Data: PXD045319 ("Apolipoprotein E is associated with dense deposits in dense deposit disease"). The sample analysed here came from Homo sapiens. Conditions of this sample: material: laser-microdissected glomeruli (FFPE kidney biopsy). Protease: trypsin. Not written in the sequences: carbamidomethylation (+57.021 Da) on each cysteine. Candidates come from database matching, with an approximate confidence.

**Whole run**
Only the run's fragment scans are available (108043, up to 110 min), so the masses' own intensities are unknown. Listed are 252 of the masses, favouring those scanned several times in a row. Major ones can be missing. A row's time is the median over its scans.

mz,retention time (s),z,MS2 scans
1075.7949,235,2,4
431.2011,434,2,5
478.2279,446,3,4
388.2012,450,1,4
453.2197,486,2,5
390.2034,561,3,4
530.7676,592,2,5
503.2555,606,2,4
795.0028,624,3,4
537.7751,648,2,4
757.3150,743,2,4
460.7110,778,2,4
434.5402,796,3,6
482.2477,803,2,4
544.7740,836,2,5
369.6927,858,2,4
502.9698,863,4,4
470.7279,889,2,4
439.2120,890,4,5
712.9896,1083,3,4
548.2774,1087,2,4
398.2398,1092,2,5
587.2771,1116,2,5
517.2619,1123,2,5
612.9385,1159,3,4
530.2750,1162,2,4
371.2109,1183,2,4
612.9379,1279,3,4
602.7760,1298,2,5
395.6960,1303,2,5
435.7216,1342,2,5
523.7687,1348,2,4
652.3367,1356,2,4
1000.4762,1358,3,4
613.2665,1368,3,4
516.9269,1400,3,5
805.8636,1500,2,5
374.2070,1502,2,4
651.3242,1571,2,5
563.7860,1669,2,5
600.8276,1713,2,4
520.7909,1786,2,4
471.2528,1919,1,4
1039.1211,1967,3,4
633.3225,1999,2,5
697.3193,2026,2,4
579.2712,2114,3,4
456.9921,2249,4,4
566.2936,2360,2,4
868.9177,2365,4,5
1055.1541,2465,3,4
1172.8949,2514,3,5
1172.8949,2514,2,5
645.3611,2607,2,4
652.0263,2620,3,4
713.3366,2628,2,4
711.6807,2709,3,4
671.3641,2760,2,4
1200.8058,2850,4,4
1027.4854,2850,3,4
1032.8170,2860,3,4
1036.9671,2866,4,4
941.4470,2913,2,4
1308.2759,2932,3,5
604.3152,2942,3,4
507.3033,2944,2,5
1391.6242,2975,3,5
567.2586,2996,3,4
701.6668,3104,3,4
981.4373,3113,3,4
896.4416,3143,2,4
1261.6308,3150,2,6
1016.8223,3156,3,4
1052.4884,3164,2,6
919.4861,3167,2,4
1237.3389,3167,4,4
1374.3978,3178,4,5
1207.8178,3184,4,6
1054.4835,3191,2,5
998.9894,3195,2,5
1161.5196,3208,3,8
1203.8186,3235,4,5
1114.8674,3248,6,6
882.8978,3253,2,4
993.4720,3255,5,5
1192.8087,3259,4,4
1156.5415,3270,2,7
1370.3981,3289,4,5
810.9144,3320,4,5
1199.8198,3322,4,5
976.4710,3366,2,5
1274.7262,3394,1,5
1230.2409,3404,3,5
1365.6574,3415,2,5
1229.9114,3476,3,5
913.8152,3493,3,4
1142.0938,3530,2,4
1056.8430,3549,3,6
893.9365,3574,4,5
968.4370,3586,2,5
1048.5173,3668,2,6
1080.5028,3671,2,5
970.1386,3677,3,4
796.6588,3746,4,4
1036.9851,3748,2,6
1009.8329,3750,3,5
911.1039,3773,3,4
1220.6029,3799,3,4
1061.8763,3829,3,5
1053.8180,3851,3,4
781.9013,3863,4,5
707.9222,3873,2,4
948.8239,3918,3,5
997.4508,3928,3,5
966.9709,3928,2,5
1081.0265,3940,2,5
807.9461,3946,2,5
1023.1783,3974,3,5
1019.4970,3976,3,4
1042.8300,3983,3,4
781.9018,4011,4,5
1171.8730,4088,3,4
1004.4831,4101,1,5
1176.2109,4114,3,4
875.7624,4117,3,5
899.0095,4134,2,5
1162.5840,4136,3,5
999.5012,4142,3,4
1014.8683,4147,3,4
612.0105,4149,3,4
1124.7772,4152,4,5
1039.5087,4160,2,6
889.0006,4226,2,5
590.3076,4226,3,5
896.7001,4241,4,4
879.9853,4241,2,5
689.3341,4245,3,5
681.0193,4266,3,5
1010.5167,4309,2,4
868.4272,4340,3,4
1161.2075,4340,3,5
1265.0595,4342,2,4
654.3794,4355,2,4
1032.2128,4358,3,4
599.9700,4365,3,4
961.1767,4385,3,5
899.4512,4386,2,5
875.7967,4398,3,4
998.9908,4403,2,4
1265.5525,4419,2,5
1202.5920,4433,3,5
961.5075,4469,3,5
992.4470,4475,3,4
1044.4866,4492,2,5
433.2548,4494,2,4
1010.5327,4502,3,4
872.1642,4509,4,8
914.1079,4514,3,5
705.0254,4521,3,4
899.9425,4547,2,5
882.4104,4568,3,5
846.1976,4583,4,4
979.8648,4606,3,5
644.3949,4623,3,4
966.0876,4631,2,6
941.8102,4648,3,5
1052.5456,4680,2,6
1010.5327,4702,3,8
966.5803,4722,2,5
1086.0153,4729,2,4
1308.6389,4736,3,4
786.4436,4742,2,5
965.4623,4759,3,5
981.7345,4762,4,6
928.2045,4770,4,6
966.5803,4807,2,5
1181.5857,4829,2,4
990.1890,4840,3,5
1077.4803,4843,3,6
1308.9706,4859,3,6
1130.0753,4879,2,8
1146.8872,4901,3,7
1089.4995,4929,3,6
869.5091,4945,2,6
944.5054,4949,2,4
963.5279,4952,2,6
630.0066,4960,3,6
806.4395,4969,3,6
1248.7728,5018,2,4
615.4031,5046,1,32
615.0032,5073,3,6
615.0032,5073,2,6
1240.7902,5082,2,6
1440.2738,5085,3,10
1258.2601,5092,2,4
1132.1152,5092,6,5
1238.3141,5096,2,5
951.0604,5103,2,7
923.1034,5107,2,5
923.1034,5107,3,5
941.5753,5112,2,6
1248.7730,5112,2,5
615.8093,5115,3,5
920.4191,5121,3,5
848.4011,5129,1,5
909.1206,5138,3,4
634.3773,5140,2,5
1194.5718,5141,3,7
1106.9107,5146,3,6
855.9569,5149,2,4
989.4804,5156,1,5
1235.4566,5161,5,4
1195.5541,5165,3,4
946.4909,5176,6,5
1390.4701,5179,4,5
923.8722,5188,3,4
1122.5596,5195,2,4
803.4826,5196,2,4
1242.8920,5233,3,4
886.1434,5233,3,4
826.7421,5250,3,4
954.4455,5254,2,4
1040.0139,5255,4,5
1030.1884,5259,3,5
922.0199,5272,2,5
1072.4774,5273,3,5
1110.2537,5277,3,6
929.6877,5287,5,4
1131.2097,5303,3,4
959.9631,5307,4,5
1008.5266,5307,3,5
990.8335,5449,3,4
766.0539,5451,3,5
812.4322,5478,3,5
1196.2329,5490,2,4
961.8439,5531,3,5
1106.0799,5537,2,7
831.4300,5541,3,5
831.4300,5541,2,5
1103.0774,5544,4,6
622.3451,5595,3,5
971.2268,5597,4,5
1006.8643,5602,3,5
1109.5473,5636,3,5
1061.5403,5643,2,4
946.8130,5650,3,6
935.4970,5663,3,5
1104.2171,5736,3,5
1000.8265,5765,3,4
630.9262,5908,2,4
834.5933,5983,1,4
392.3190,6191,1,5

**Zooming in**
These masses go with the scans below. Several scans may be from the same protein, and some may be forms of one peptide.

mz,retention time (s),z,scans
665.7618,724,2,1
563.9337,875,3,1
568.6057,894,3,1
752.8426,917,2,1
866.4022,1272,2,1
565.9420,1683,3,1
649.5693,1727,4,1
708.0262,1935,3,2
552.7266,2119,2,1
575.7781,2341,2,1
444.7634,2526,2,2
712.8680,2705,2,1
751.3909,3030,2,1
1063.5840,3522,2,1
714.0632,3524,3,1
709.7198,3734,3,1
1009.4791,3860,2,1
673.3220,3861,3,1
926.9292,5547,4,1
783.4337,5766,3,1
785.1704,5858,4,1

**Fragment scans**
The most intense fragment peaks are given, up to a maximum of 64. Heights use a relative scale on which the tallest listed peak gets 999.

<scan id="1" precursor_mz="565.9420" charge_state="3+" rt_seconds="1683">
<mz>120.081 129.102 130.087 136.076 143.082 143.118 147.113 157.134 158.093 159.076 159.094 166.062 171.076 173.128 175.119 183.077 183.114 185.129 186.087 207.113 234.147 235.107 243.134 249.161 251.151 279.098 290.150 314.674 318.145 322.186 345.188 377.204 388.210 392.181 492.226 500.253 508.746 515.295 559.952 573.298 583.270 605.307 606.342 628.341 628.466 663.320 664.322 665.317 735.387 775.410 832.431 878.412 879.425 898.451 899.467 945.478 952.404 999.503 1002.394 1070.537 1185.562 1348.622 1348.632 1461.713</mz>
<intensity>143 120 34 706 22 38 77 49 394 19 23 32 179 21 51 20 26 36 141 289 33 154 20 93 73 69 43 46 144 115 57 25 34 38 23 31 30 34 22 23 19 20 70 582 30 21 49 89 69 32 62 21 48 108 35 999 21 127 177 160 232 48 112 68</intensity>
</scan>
Proposed sequence: YALYDATYETKE(+14.02)SK
Match confidence: likely
Runners-up: YALYDATYETK(+14.02)ESK (long shot)
These differ only in where the modification sits.
Protein: Cofilin-1 (CFL1, P23528) (or a close relative)
Peak labels under the best match: y1-H2O (129.102), y1-NH3 (130.087), imm. Y (136.076), y1 (147.113), a2 (207.113), y2 (234.147), b2 (235.107), y3 (377.204), int LYD (392.181), y8++ (500.253), y5 (606.342), y6 (735.387), y7 (898.451), y8 (999.503), y9 (1070.537), y10 (1185.562), y11 (1348.622), y12 (1461.713)

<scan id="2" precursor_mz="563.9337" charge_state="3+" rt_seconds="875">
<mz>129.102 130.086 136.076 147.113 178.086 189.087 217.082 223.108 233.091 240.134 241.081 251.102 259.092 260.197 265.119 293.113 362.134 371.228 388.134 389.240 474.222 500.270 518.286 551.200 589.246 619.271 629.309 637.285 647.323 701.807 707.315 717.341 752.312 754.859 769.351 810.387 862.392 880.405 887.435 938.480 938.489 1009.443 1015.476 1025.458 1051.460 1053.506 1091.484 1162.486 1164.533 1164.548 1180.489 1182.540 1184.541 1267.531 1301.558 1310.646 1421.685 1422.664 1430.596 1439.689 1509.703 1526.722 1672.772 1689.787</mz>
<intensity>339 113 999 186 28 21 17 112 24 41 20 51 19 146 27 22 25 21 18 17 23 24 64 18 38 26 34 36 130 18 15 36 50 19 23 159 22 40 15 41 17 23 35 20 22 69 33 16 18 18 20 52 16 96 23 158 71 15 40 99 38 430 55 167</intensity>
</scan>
Proposed sequence: YSEKEDKYEEEIK
Match confidence: near certain
Runners-up: n/a
Protein: Tropomyosin alpha-4 chain (TPM4, P67936)
Peak labels: y1-H2O (129.102), y1-NH3 (130.086), imm. Y (136.076), y1 (147.113), int SE-CO (189.087), int SE (217.082), a2 (223.108), b2-H2O (233.091), int EE-H2O (241.081), b2 (251.102), int EE (259.092), y2 (260.197), int YE-CO (265.119), int YE (293.113), b3-H2O (362.134), y3-H2O (371.228), int EEE (388.134), y3 (389.240), int SEKE (474.222), y4-H2O (500.270), y4 (518.286), int YEEE (551.200), b5-H2O (619.271), y5-H2O (629.309), b5 (637.285), y5 (647.323), b6 (752.312), y12-H2O++ (754.859), y6 (810.387), b7-H2O (862.392), b7 (880.405), y7 (938.480), b8-H2O (1025.458), y8 (1053.506), y9-H2O (1164.548), y9 (1182.540), b10 (1301.558), y10 (1310.646), y11-H2O (1421.685), y11-NH3 (1422.664), b11 (1430.596), y11 (1439.689), y12-NH3 (1509.703), y12 (1526.722), precursor (1689.787)

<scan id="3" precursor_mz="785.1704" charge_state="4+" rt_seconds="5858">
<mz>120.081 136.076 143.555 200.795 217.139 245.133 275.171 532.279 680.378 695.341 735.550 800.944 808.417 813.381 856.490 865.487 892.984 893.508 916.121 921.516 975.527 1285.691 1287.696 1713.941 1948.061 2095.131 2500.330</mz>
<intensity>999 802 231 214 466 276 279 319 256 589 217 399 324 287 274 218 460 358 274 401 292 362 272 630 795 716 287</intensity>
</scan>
Proposed sequence: MLSSPVESVLFYAITTLHNLLLYQEGAK
Match confidence: very likely
Runners-up: n/a
Protein: Junction plakoglobin (JUP, P14923)
Peak labels: imm. F (120.081), imm. Y (136.076), a2 (217.139), b2 (245.133), y3 (275.171), y5 (532.279), y6 (695.341), y14++ (800.944), y7 (808.417), b8-H2O (813.381), y16++ (892.984), y8 (921.516), y11 (1285.691), y15 (1713.941), y17 (1948.061), y18 (2095.131)

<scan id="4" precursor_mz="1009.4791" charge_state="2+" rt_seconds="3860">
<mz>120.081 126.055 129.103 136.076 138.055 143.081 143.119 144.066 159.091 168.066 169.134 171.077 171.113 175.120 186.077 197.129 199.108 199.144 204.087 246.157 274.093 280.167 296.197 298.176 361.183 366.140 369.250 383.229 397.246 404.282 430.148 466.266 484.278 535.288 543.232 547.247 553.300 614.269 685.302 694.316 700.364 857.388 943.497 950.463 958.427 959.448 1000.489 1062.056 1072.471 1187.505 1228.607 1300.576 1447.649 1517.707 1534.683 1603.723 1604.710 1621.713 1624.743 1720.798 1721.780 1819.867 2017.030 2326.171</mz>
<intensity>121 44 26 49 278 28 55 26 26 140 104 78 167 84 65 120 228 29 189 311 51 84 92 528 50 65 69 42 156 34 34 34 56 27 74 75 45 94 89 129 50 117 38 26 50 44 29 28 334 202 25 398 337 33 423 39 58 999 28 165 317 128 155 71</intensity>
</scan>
Proposed sequence: TPVVSSFLDNTYFGEDAR
Match confidence: near certain
Runners-up: n/a
Protein: Secretory phospholipase A2 receptor (PLA2R1, Q13018)
Peak labels: imm. F (120.081), imm. Y (136.076), int PV-CO (169.134), a2 (171.113), y1 (175.120), int PV (197.129), b2 (199.108), int VV (199.144), y2 (246.157), b3-H2O (280.167), int PVV (296.197), b3 (298.176), y3 (361.183), a4 (369.250), int PVVS (383.229), b4 (397.246), b5-H2O (466.266), b5 (484.278), y5 (547.247), b6-H2O (553.300), y6 (694.316), b7-H2O (700.364), y7 (857.388), y8 (958.427), y9 (1072.471), y10 (1187.505), y11 (1300.576), y12 (1447.649), y13 (1534.683), y14 (1621.713), y15 (1720.798), y16 (1819.867)

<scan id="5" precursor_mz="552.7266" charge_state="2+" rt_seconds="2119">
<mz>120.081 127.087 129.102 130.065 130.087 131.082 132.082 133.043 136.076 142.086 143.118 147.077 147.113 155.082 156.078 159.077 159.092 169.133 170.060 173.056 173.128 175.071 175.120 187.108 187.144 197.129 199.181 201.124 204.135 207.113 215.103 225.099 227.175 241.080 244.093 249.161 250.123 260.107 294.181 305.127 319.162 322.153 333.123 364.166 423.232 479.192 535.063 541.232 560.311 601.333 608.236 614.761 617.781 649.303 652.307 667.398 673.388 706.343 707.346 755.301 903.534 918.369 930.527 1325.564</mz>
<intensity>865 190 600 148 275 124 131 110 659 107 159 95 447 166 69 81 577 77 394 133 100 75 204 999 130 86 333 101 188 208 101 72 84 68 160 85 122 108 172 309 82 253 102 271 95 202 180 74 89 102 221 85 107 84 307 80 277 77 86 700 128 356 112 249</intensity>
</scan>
Proposed sequence: WYFEDCGK
Match confidence: near certain
Runners-up: n/a
Protein: Secretory phospholipase A2 receptor (PLA2R1, Q13018)
Peak labels: imm. F (120.081), y1-H2O (129.102), y1-NH3 (130.087), imm. C(cam) (133.043), imm. Y (136.076), y1 (147.113), imm. W (159.092), y2-NH3 (187.108), y2 (204.135), a2 (322.153), y3 (364.166), y4 (479.192), y5 (608.236), y6 (755.301), y7 (918.369)

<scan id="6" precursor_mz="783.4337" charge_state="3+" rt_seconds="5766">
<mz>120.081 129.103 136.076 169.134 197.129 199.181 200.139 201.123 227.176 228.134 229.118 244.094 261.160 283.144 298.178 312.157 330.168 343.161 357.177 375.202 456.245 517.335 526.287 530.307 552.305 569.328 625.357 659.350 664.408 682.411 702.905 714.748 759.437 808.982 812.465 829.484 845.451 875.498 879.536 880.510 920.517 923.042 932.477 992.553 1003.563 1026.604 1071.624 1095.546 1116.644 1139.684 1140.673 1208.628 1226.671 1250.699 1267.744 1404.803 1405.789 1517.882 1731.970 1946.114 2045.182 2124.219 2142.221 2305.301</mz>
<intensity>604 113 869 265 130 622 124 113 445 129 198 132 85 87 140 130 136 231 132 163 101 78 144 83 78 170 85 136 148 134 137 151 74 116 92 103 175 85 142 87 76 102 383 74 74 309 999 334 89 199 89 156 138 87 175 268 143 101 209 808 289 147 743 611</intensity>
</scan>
Proposed sequence: LN(+0.98)TIPLFVQLLYSSVENIQR
Match confidence: very likely
Runners-up: n/a
Protein: Junction plakoglobin (JUP, P14923)
Peak labels: imm. F (120.081), imm. Y (136.076), a2 (201.123), b2 (229.118), b3-H2O (312.157), b3 (330.168), int VEN (343.161), int ENI (357.177), int FVQ (375.202), int VENI (456.245), y4 (530.307), y5 (659.350), y7 (845.451), y8 (932.477), y9 (1095.546), b10 (1140.673), y10 (1208.628)

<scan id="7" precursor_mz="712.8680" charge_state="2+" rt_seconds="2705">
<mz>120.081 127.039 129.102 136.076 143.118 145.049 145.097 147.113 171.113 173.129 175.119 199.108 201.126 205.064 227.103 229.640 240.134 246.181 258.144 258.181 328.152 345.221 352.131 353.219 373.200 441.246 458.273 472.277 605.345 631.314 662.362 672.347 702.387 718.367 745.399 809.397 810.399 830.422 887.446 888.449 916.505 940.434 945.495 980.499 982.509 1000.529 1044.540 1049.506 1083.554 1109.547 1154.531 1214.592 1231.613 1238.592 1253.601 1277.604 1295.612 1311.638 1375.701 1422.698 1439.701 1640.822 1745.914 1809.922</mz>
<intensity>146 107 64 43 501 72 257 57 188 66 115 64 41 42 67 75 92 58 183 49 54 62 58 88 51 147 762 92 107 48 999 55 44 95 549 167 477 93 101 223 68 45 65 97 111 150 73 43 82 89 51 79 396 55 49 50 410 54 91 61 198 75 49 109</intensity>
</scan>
Proposed sequence: LPMTFQSCVITK
Match confidence: very likely
Runners-up: n/a
Protein: Thrombospondin type-1 domain-containing protein 7A (THSD7A, Q9UPZ6)
Peak labels: imm. F (120.081), y1-H2O (129.102), y1 (147.113), b6 (718.367), y8 (982.509), y9 (1083.554), y10 (1214.592), y11 (1311.638)
Another precursor seems to contribute: TPEVTCVVVDVSHEDPEVK [z=3] - b2 (199.108), y2 (246.181), b3 (328.152), y4 (472.277), y8 (940.434), y10 (1154.531), y11 (1253.601)

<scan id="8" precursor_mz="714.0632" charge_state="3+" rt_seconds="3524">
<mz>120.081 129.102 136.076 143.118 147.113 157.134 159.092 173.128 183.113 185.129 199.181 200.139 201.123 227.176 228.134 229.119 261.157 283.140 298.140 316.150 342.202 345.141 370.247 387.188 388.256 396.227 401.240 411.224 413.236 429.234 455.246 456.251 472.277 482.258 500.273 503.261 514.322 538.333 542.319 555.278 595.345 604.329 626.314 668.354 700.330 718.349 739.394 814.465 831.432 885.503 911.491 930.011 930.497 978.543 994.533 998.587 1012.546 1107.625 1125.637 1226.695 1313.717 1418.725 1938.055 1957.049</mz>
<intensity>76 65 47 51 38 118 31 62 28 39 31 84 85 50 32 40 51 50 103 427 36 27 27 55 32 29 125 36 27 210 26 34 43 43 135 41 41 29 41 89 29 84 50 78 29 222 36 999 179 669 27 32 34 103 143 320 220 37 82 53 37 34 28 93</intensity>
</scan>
Proposed sequence: ALPGQLK(+14.02)PFETLLSQNQGGK
Match confidence: long shot
Runners-up: n/a
Protein: Glutathione S-transferase P (GSTP1, P09211), if the peptide is right
Peak labels: imm. F (120.081), y1-H2O (129.102), y1 (147.113), a2 (157.134), b2 (185.129), y3 (261.157), y5 (503.261), y7-H2O (700.330), y7 (718.349), y8 (831.432), y17++ (930.011), y18++ (978.543), y13 (1418.725), y18-H2O (1938.055)

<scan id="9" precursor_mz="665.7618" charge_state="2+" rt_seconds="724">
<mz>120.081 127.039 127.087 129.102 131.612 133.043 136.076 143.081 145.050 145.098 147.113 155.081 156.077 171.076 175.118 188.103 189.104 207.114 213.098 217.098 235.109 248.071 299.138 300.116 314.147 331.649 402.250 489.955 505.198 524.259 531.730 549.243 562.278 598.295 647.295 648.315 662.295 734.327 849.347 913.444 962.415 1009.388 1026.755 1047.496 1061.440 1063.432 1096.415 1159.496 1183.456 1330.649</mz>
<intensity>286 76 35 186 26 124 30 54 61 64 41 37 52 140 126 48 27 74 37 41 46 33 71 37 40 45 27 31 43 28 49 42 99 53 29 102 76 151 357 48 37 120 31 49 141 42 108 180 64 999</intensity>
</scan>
Proposed sequence: FSSCN(+0.98)GDCGAVR
Match confidence: near certain
Runners-up: n/a
Protein: Thrombospondin type-1 domain-containing protein 7A (THSD7A, Q9UPZ6)
Peak labels: imm. F (120.081), imm. C(cam) (133.043), y1 (175.118), a2 (207.114), b2-H2O (217.098), b2 (235.109), y4 (402.250), y9++ (505.198), y5 (562.278), y7 (734.327), y8 (849.347), y9 (1009.388), y10 (1096.415), y11 (1183.456)

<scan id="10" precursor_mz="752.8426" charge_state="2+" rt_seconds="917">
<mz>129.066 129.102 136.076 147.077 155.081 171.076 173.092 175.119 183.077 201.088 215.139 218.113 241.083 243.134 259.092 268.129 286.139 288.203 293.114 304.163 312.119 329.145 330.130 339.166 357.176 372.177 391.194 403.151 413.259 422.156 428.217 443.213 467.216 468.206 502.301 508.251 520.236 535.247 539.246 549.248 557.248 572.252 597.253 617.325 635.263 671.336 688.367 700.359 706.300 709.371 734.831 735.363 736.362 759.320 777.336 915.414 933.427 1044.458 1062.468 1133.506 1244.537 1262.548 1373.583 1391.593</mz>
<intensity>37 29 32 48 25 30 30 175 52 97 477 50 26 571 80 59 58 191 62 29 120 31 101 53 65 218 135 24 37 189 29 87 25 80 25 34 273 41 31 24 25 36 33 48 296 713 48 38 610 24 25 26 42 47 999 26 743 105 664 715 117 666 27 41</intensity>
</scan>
Proposed sequence: LEEAEK(+27.99)AADESER
Match confidence: very likely
Runners-up: n/a
Protein: Tropomyosin alpha-4 chain (TPM4, P67936) (or a close relative)
Peak labels: int EA-CO (173.092), y1 (175.119), int EA-H2O (183.077), int EA (201.088), a2 (215.139), int EE-H2O (241.083), b2 (243.134), int EE (259.092), int EK(+27.99)-H2O (268.129), int EK(+27.99) (286.139), y2 (304.163), int EEA-H2O (312.119), int EEA (330.130), int AEK(+27.99)-H2O (339.166), int AEK(+27.99) (357.176), b3 (372.177), y3 (391.194), int AEK(+27.99)A (428.217), b4 (443.213), y8++ (467.216), y4 (520.236), b5 (572.252), y5 (635.263), y6 (706.300), y7-H2O (759.320), y7 (777.336), y8-H2O (915.414), y8 (933.427), y9-H2O (1044.458), y9 (1062.468), y10 (1133.506), y11-H2O (1244.537), y11 (1262.548), y12-H2O (1373.583), y12 (1391.593)

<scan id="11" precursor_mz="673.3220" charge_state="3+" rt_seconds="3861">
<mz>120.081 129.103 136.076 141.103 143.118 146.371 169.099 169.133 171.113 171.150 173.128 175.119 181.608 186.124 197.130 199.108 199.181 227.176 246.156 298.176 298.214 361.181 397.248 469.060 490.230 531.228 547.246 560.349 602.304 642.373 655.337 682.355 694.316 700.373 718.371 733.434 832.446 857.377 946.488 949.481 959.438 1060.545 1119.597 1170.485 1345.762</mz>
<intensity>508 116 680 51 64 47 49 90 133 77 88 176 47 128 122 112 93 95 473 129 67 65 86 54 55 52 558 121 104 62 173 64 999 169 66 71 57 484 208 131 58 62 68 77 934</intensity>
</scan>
The same neutral mass as scan 4, in a different charge state and at about the same time. Shared peaks include that scan's b3, b4, y1, y2, y3, y5, y6 and y7.
Proposed sequence: TPVVSSFLDNTYFGEDAR
Match confidence: near certain
Runners-up: n/a
Protein: Secretory phospholipase A2 receptor (PLA2R1, Q13018)
Peak labels: imm. F (120.081), imm. Y (136.076), int PV-CO (169.133), a2 (171.113), y1 (175.119), int PV (197.130), b2 (199.108), y2 (246.156), b3 (298.176), y3 (361.181), b4 (397.248), y4 (490.230), y5 (547.246), y6 (694.316), b7-H2O (700.373), b7 (718.371), y7 (857.377), b9 (946.488), b10 (1060.545), y10-NH3 (1170.485)

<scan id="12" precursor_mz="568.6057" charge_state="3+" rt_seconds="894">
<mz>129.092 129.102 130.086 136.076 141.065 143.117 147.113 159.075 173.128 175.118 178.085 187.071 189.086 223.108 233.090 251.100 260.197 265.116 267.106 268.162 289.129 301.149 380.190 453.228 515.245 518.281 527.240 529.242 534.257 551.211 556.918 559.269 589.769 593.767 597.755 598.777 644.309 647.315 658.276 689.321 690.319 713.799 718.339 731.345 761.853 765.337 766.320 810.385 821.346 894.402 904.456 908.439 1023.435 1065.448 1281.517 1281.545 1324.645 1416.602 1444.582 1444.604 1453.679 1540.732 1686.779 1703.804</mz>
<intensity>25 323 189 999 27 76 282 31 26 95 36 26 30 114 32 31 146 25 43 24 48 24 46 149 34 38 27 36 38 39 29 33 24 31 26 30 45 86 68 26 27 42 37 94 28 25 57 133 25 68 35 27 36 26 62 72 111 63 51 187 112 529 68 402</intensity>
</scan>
Proposed sequence: no confident match

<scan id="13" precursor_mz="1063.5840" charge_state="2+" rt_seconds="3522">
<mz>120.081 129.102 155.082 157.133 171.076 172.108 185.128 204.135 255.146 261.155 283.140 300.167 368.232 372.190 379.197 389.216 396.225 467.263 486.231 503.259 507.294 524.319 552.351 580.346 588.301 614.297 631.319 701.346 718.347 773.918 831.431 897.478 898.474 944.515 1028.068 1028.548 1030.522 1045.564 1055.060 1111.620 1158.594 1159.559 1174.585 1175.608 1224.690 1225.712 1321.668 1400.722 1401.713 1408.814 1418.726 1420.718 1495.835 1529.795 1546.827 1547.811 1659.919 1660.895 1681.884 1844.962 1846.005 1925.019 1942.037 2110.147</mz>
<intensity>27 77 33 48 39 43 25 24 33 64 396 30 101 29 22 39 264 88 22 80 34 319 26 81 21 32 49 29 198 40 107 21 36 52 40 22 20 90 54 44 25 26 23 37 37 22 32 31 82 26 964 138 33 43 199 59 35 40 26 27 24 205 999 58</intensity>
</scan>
Proposed sequence: ALPGQLKPFETLLSQNQGGK
Match confidence: near certain
Runners-up: n/a
Protein: Glutathione S-transferase P (GSTP1, P09211)
Peak labels: imm. F (120.081), y1-H2O (129.102), int PG (155.082), a2 (157.133), b2 (185.128), y2 (204.135), y3 (261.155), int PGQ (283.140), y4-NH3 (372.190), y4 (389.216), int LPGQ (396.225), b5 (467.263), y5-NH3 (486.231), y5 (503.259), int PGQLK (524.319), a6 (552.351), b6 (580.346), int PFETL (588.301), y6-NH3 (614.297), y6 (631.319), y13-NH3++ (701.346), y7 (718.347), y14++ (773.918), y8 (831.431), y9 (944.515), y19++ (1028.068), y10-NH3 (1028.548), y10 (1045.564), precursor-NH3++ (1055.060), y11 (1174.585), y12 (1321.668), y13-H2O (1400.722), y13-NH3 (1401.713), b13 (1408.814), y13 (1418.726), b14 (1495.835), y14-NH3 (1529.795), y14 (1546.827), y15 (1659.919), y17 (1844.962), y18-NH3 (1925.019), y18 (1942.037)

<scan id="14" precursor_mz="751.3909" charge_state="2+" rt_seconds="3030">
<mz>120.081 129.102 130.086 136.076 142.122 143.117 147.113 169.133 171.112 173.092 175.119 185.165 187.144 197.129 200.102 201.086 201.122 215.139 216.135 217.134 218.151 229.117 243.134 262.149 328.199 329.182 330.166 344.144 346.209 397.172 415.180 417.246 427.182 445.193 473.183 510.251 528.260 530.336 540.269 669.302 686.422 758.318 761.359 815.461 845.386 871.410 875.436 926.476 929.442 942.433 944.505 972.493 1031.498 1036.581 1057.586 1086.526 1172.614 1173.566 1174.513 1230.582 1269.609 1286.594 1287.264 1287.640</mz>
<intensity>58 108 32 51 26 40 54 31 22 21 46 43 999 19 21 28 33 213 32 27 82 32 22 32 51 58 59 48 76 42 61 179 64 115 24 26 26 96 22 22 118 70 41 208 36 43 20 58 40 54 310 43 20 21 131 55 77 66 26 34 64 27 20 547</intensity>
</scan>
Proposed sequence: TIDDLEEK(+27.99)LAQAK
Match confidence: very likely
Runners-up: n/a
Protein: Tropomyosin alpha-4 chain (TPM4, P67936)
Peak labels: y1-H2O (129.102), y1-NH3 (130.086), y1 (147.113), a2 (187.144), b2-H2O (197.129), int AQ (200.102), y2-NH3 (201.122), b2 (215.139), y2 (218.151), int ID (229.117), int LE (243.134), y3-H2O (328.199), y3-NH3 (329.182), b3 (330.166), int IDD (344.144), y3 (346.209), int EEK(+27.99)-H2O (397.172), int EEK(+27.99) (415.180), y4 (417.246), b4-H2O (427.182), b4 (445.193), y5 (530.336), b5-H2O (540.269), b6-H2O (669.302), y6 (686.422), y7 (815.461), y8 (944.505), y9 (1057.586), y10 (1172.614), y11 (1287.640)

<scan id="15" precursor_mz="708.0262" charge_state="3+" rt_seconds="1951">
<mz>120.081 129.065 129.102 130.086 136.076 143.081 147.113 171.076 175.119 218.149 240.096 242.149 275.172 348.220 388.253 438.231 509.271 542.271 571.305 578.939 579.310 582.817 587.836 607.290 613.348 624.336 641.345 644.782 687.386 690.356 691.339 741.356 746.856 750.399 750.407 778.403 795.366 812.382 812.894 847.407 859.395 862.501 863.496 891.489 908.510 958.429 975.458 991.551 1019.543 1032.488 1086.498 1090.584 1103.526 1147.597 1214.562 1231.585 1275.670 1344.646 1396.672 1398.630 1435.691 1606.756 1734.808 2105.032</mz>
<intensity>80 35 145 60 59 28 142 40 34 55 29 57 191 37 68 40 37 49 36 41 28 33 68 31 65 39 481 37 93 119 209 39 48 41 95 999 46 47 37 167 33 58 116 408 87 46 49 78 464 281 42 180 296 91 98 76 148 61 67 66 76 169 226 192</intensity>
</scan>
Proposed sequence: M(+15.99)REIVLTQTGQCGNQIGAK picked at isotope +2
Match confidence: very likely
Runners-up: n/a
Protein: Tubulin beta 8B (TUBB8B, A6NNZ2)
Peak labels: y1-H2O (129.102), y1-NH3 (130.086), y1 (147.113), y2 (218.149), y3 (275.172), y4 (388.253), y7 (687.386), y8 (847.407), y9-NH3 (958.429), y9 (975.458), y10 (1032.488), y13-H2O (1344.646)

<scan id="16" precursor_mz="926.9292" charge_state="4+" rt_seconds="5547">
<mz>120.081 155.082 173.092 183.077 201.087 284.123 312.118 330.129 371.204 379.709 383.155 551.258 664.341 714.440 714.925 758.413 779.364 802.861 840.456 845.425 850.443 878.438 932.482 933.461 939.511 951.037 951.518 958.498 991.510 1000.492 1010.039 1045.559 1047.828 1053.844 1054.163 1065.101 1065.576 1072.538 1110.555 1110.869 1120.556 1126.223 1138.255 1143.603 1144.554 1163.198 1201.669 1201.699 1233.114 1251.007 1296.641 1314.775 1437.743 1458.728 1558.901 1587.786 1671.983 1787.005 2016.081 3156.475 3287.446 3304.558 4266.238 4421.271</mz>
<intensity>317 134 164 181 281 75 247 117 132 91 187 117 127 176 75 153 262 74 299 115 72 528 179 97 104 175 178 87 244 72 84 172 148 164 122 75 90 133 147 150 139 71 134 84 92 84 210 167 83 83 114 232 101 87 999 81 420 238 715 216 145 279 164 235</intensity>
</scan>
Proposed sequence: EAEAFCEEFGAHLASFAHIEEENFVNELLHSK
Match confidence: very likely
Runners-up: n/a
Protein: Secretory phospholipase A2 receptor (PLA2R1, Q13018)
Peak labels: imm. F (120.081), a2 (173.092), b2-H2O (183.077), b2 (201.087), b3-H2O (312.118), b3 (330.129), y3 (371.204), b4-H2O (383.155), y7 (840.456), y8 (939.511), y23++ (1296.641), y12 (1458.728), y13 (1587.786), y28 (3304.558)

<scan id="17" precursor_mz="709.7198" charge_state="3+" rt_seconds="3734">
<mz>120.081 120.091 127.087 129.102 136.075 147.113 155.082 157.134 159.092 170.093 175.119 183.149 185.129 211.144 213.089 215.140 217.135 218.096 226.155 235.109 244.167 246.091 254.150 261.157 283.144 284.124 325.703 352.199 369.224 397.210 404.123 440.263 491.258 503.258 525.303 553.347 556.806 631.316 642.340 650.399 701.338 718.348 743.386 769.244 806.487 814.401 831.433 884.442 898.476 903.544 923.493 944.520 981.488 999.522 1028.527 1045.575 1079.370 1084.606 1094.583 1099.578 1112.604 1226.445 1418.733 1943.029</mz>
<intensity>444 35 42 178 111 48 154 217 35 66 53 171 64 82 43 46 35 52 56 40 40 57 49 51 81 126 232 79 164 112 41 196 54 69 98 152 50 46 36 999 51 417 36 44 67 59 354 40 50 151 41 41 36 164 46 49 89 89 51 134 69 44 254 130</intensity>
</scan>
Compared with scan 13, this peptide measures about 0.98 Da heavier. Shared peaks include that scan's y3, y5, y6, y7, y8, y9, y10 and y13. Moved by the same mass: scan 13's y18 to 1943.029.
Proposed sequence: ALPGQ(+0.98)LKPFETLLSQNQGGK
Match confidence: very likely
Runners-up: n/a
Protein: Glutathione S-transferase P (GSTP1, P09211)
Peak labels: imm. F (120.081), y1-H2O (129.102), y1 (147.113), a2 (157.134), b2 (185.129), y3 (261.157), int PGQ(+0.98) (284.124), int LPGQ(+0.98) (397.210), y5 (503.258), int PGQ(+0.98)LK (525.303), y6 (631.316), y7 (718.348), b8 (806.487), y8-NH3 (814.401), y8 (831.433), y17++ (923.493), y9 (944.520), y10 (1045.575), y13 (1418.733), y18 (1943.029)

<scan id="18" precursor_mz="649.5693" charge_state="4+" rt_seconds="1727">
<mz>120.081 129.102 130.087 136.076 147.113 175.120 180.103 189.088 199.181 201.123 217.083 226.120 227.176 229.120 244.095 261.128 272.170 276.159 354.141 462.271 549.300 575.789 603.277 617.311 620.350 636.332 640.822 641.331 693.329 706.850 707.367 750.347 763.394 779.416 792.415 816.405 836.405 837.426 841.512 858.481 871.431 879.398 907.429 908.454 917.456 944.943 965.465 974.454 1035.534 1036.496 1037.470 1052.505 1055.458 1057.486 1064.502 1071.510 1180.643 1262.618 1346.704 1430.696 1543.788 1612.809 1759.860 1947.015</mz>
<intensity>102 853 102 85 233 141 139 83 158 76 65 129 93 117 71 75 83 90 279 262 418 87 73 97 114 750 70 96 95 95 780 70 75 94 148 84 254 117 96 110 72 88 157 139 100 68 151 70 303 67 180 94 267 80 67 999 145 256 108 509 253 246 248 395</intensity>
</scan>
Proposed sequence: TDHPEIGEGKPTPALSEEASSSSIR
Match confidence: near certain
Runners-up: n/a
Protein: MICOS complex subunit MIC60 (IMMT, Q16891)
Peak labels: y1 (175.120), a2 (189.088), int LS (201.123), b2 (217.083), int GEG (244.095), b3 (354.141), y4 (462.271), y5 (549.300), y6 (636.332), b6 (693.329), b14-H2O++ (706.850), y7 (707.367), b7 (750.347), b15-H2O++ (763.394), y8 (836.405), b17-H2O++ (871.431), b8 (879.398), b18++ (944.943), y9 (965.465), y10 (1052.505), b10 (1064.502), b12 (1262.618), b14 (1430.696), b15 (1543.788), b16-H2O (1612.809), b17 (1759.860)

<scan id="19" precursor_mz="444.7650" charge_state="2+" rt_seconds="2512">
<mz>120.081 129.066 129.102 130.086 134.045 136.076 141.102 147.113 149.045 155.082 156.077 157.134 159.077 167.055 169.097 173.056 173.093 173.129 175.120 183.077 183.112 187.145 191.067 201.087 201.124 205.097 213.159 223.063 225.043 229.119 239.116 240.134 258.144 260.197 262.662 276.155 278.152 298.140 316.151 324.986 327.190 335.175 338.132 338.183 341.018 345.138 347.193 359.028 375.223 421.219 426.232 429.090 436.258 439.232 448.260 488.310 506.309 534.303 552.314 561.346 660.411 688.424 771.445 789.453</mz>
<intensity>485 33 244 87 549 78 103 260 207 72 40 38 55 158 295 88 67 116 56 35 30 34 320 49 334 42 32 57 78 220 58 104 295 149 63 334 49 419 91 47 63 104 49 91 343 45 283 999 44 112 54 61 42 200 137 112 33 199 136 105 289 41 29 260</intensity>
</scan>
Proposed sequence: VEVLLGMK
Match confidence: near certain
Runners-up: n/a
Protein: Thrombospondin type-1 domain-containing protein 7A (THSD7A, Q9UPZ6)
Peak labels: y1-H2O (129.102), y1-NH3 (130.086), y1 (147.113), a2 (201.124), b2 (229.119), y2 (278.152), y3 (335.175), y4 (448.260), y5 (561.346), y6 (660.411), y7-H2O (771.445), y7 (789.453)

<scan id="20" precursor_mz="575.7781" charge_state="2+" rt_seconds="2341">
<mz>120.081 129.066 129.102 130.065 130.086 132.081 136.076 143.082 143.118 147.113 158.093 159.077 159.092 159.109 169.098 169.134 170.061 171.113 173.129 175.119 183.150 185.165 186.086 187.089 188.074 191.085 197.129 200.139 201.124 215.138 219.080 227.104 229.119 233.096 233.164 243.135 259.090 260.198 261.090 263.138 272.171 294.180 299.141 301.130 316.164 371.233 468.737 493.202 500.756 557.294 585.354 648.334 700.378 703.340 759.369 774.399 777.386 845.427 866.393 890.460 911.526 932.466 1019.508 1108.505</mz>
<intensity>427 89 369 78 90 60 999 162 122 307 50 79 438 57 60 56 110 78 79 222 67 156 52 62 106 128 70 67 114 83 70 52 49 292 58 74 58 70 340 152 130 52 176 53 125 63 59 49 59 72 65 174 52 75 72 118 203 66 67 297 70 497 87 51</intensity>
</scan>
Proposed sequence: MELQ(+0.98)EMQLK
Match confidence: toss-up
Runners-up: MEIQ(+0.98)EMQLK (toss-up)
Mass alone cannot separate the I and L versions.
Protein: Tropomyosin alpha-4 chain (TPM4, P67936) (or a close relative)
Peak labels under the best match: y1-H2O (129.102), y1-NH3 (130.086), y1 (147.113), a2 (233.096), y2 (260.198), b2 (261.090), y5-NH3++ (316.164), y3-NH3 (371.233), y5 (648.334), y6-H2O (759.369), y6 (777.386), y7 (890.460), y8 (1019.508)

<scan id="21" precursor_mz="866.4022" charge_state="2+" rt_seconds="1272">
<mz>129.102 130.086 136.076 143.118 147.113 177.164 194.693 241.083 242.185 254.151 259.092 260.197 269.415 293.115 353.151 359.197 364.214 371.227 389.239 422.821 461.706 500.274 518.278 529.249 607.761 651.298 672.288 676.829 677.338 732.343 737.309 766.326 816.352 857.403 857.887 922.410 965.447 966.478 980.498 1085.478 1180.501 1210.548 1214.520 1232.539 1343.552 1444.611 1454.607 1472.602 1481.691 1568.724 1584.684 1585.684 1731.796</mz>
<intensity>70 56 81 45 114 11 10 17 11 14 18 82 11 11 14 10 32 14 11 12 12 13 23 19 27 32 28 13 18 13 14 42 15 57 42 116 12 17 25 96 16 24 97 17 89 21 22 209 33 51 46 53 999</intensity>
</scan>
Against scan 2, the neutral mass is about 42.01 Da heavier. Recurring here: scan 2's y1, y2, y3 and y4. Shifted by that mass: that scan's b7 to 922.410, b10 to 1343.552, b11 to 1472.602, y7 to 980.498, y11 to 1481.691.
Proposed sequence: YSEKEDK(+42.01)YEEEIK
Match confidence: very likely
Runners-up: n/a
Protein: Tropomyosin alpha-4 chain (TPM4, P67936)
Peak labels: y1-H2O (129.102), y1-NH3 (130.086), imm. Y (136.076), imm. K(ac) (143.118), y1 (147.113), int EE-H2O (241.083), y2-H2O (242.185), int EE (259.092), y2 (260.197), int YE (293.115), y3-H2O (371.227), y3 (389.239), b7++ (461.706), y4-H2O (500.274), y4 (518.278), b9++ (607.761), b10++ (672.288), y10++ (676.829), y11-H2O++ (732.343), precursor-H2O++ (857.403), precursor-NH3++ (857.887), b7 (922.410), y7 (980.498), b8 (1085.478), b9 (1214.520), b10 (1343.552), a11 (1444.611), b11-H2O (1454.607), b11 (1472.602), y11 (1481.691), y12 (1568.724), b12 (1585.684), precursor (1731.796)

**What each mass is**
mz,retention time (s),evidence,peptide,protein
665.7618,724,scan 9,FSSCN(+0.98)GDCGAVR,THSD7A
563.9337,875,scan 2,YSEKEDKYEEEIK,TPM4
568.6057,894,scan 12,not assigned,-
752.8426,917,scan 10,LEEAEK(+27.99)AADESER,TPM4 (or a close relative)
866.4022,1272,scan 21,YSEKEDK(+42.01)YEEEIK,TPM4
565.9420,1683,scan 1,YALYDATYETKE(+14.02)SK (site uncertain),CFL1 (or a close relative)
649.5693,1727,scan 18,TDHPEIGEGKPTPALSEEASSSSIR,IMMT
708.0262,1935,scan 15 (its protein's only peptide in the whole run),M(+15.99)REIVLTQTGQCGNQIGAK picked at isotope +2,TUBB8B (rests on one peptide)
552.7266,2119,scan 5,WYFEDCGK,PLA2R1
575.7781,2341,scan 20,MELQ(+0.98)EMQLK (I or L uncertain),TPM4 (or a close relative)
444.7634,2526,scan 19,VEVLLGMK,THSD7A
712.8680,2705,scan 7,LPMTFQSCVITK,THSD7A
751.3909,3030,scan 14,TIDDLEEK(+27.99)LAQAK,TPM4
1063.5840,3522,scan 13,ALPGQLKPFETLLSQNQGGK,GSTP1
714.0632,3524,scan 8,ALPGQLK(+14.02)PFETLLSQNQGGK (only a guess),"GSTP1, if the peptide is right"
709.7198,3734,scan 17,ALPGQ(+0.98)LKPFETLLSQNQGGK,GSTP1
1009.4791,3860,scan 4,TPVVSSFLDNTYFGEDAR,PLA2R1
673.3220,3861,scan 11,TPVVSSFLDNTYFGEDAR,PLA2R1
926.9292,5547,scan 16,EAEAFCEEFGAHLASFAHIEEENFVNELLHSK,PLA2R1
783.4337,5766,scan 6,LN(+0.98)TIPLFVQLLYSSVENIQR,JUP
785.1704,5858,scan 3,MLSSPVESVLFYAITTLHNLLLYQEGAK,JUP

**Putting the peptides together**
- Scans 2, 10, 14, 20 and 21: 4 peptides of Tropomyosin alpha-4 chain (TPM4, P67936). These scans cover residues 77-89, 105-113, 178-190 and 216-228 of its 248 residues. 2 of the peptides could also come from a close relative.
- Scans 3 and 6: 2 peptides of Junction plakoglobin (JUP, P14923). These scans cover residues 234-261 and 583-602 of its 745 residues.
- Scans 4, 5, 11 and 16: 3 peptides of Secretory phospholipase A2 receptor (PLA2R1, Q13018). These scans cover residues 694-725, 755-772 and 1082-1089 of its 1463 residues.
- Scans 7, 9 and 19: 3 peptides of Thrombospondin type-1 domain-containing protein 7A (THSD7A, Q9UPZ6). These scans cover residues 348-359, 915-926 and 979-986 of its 1657 residues.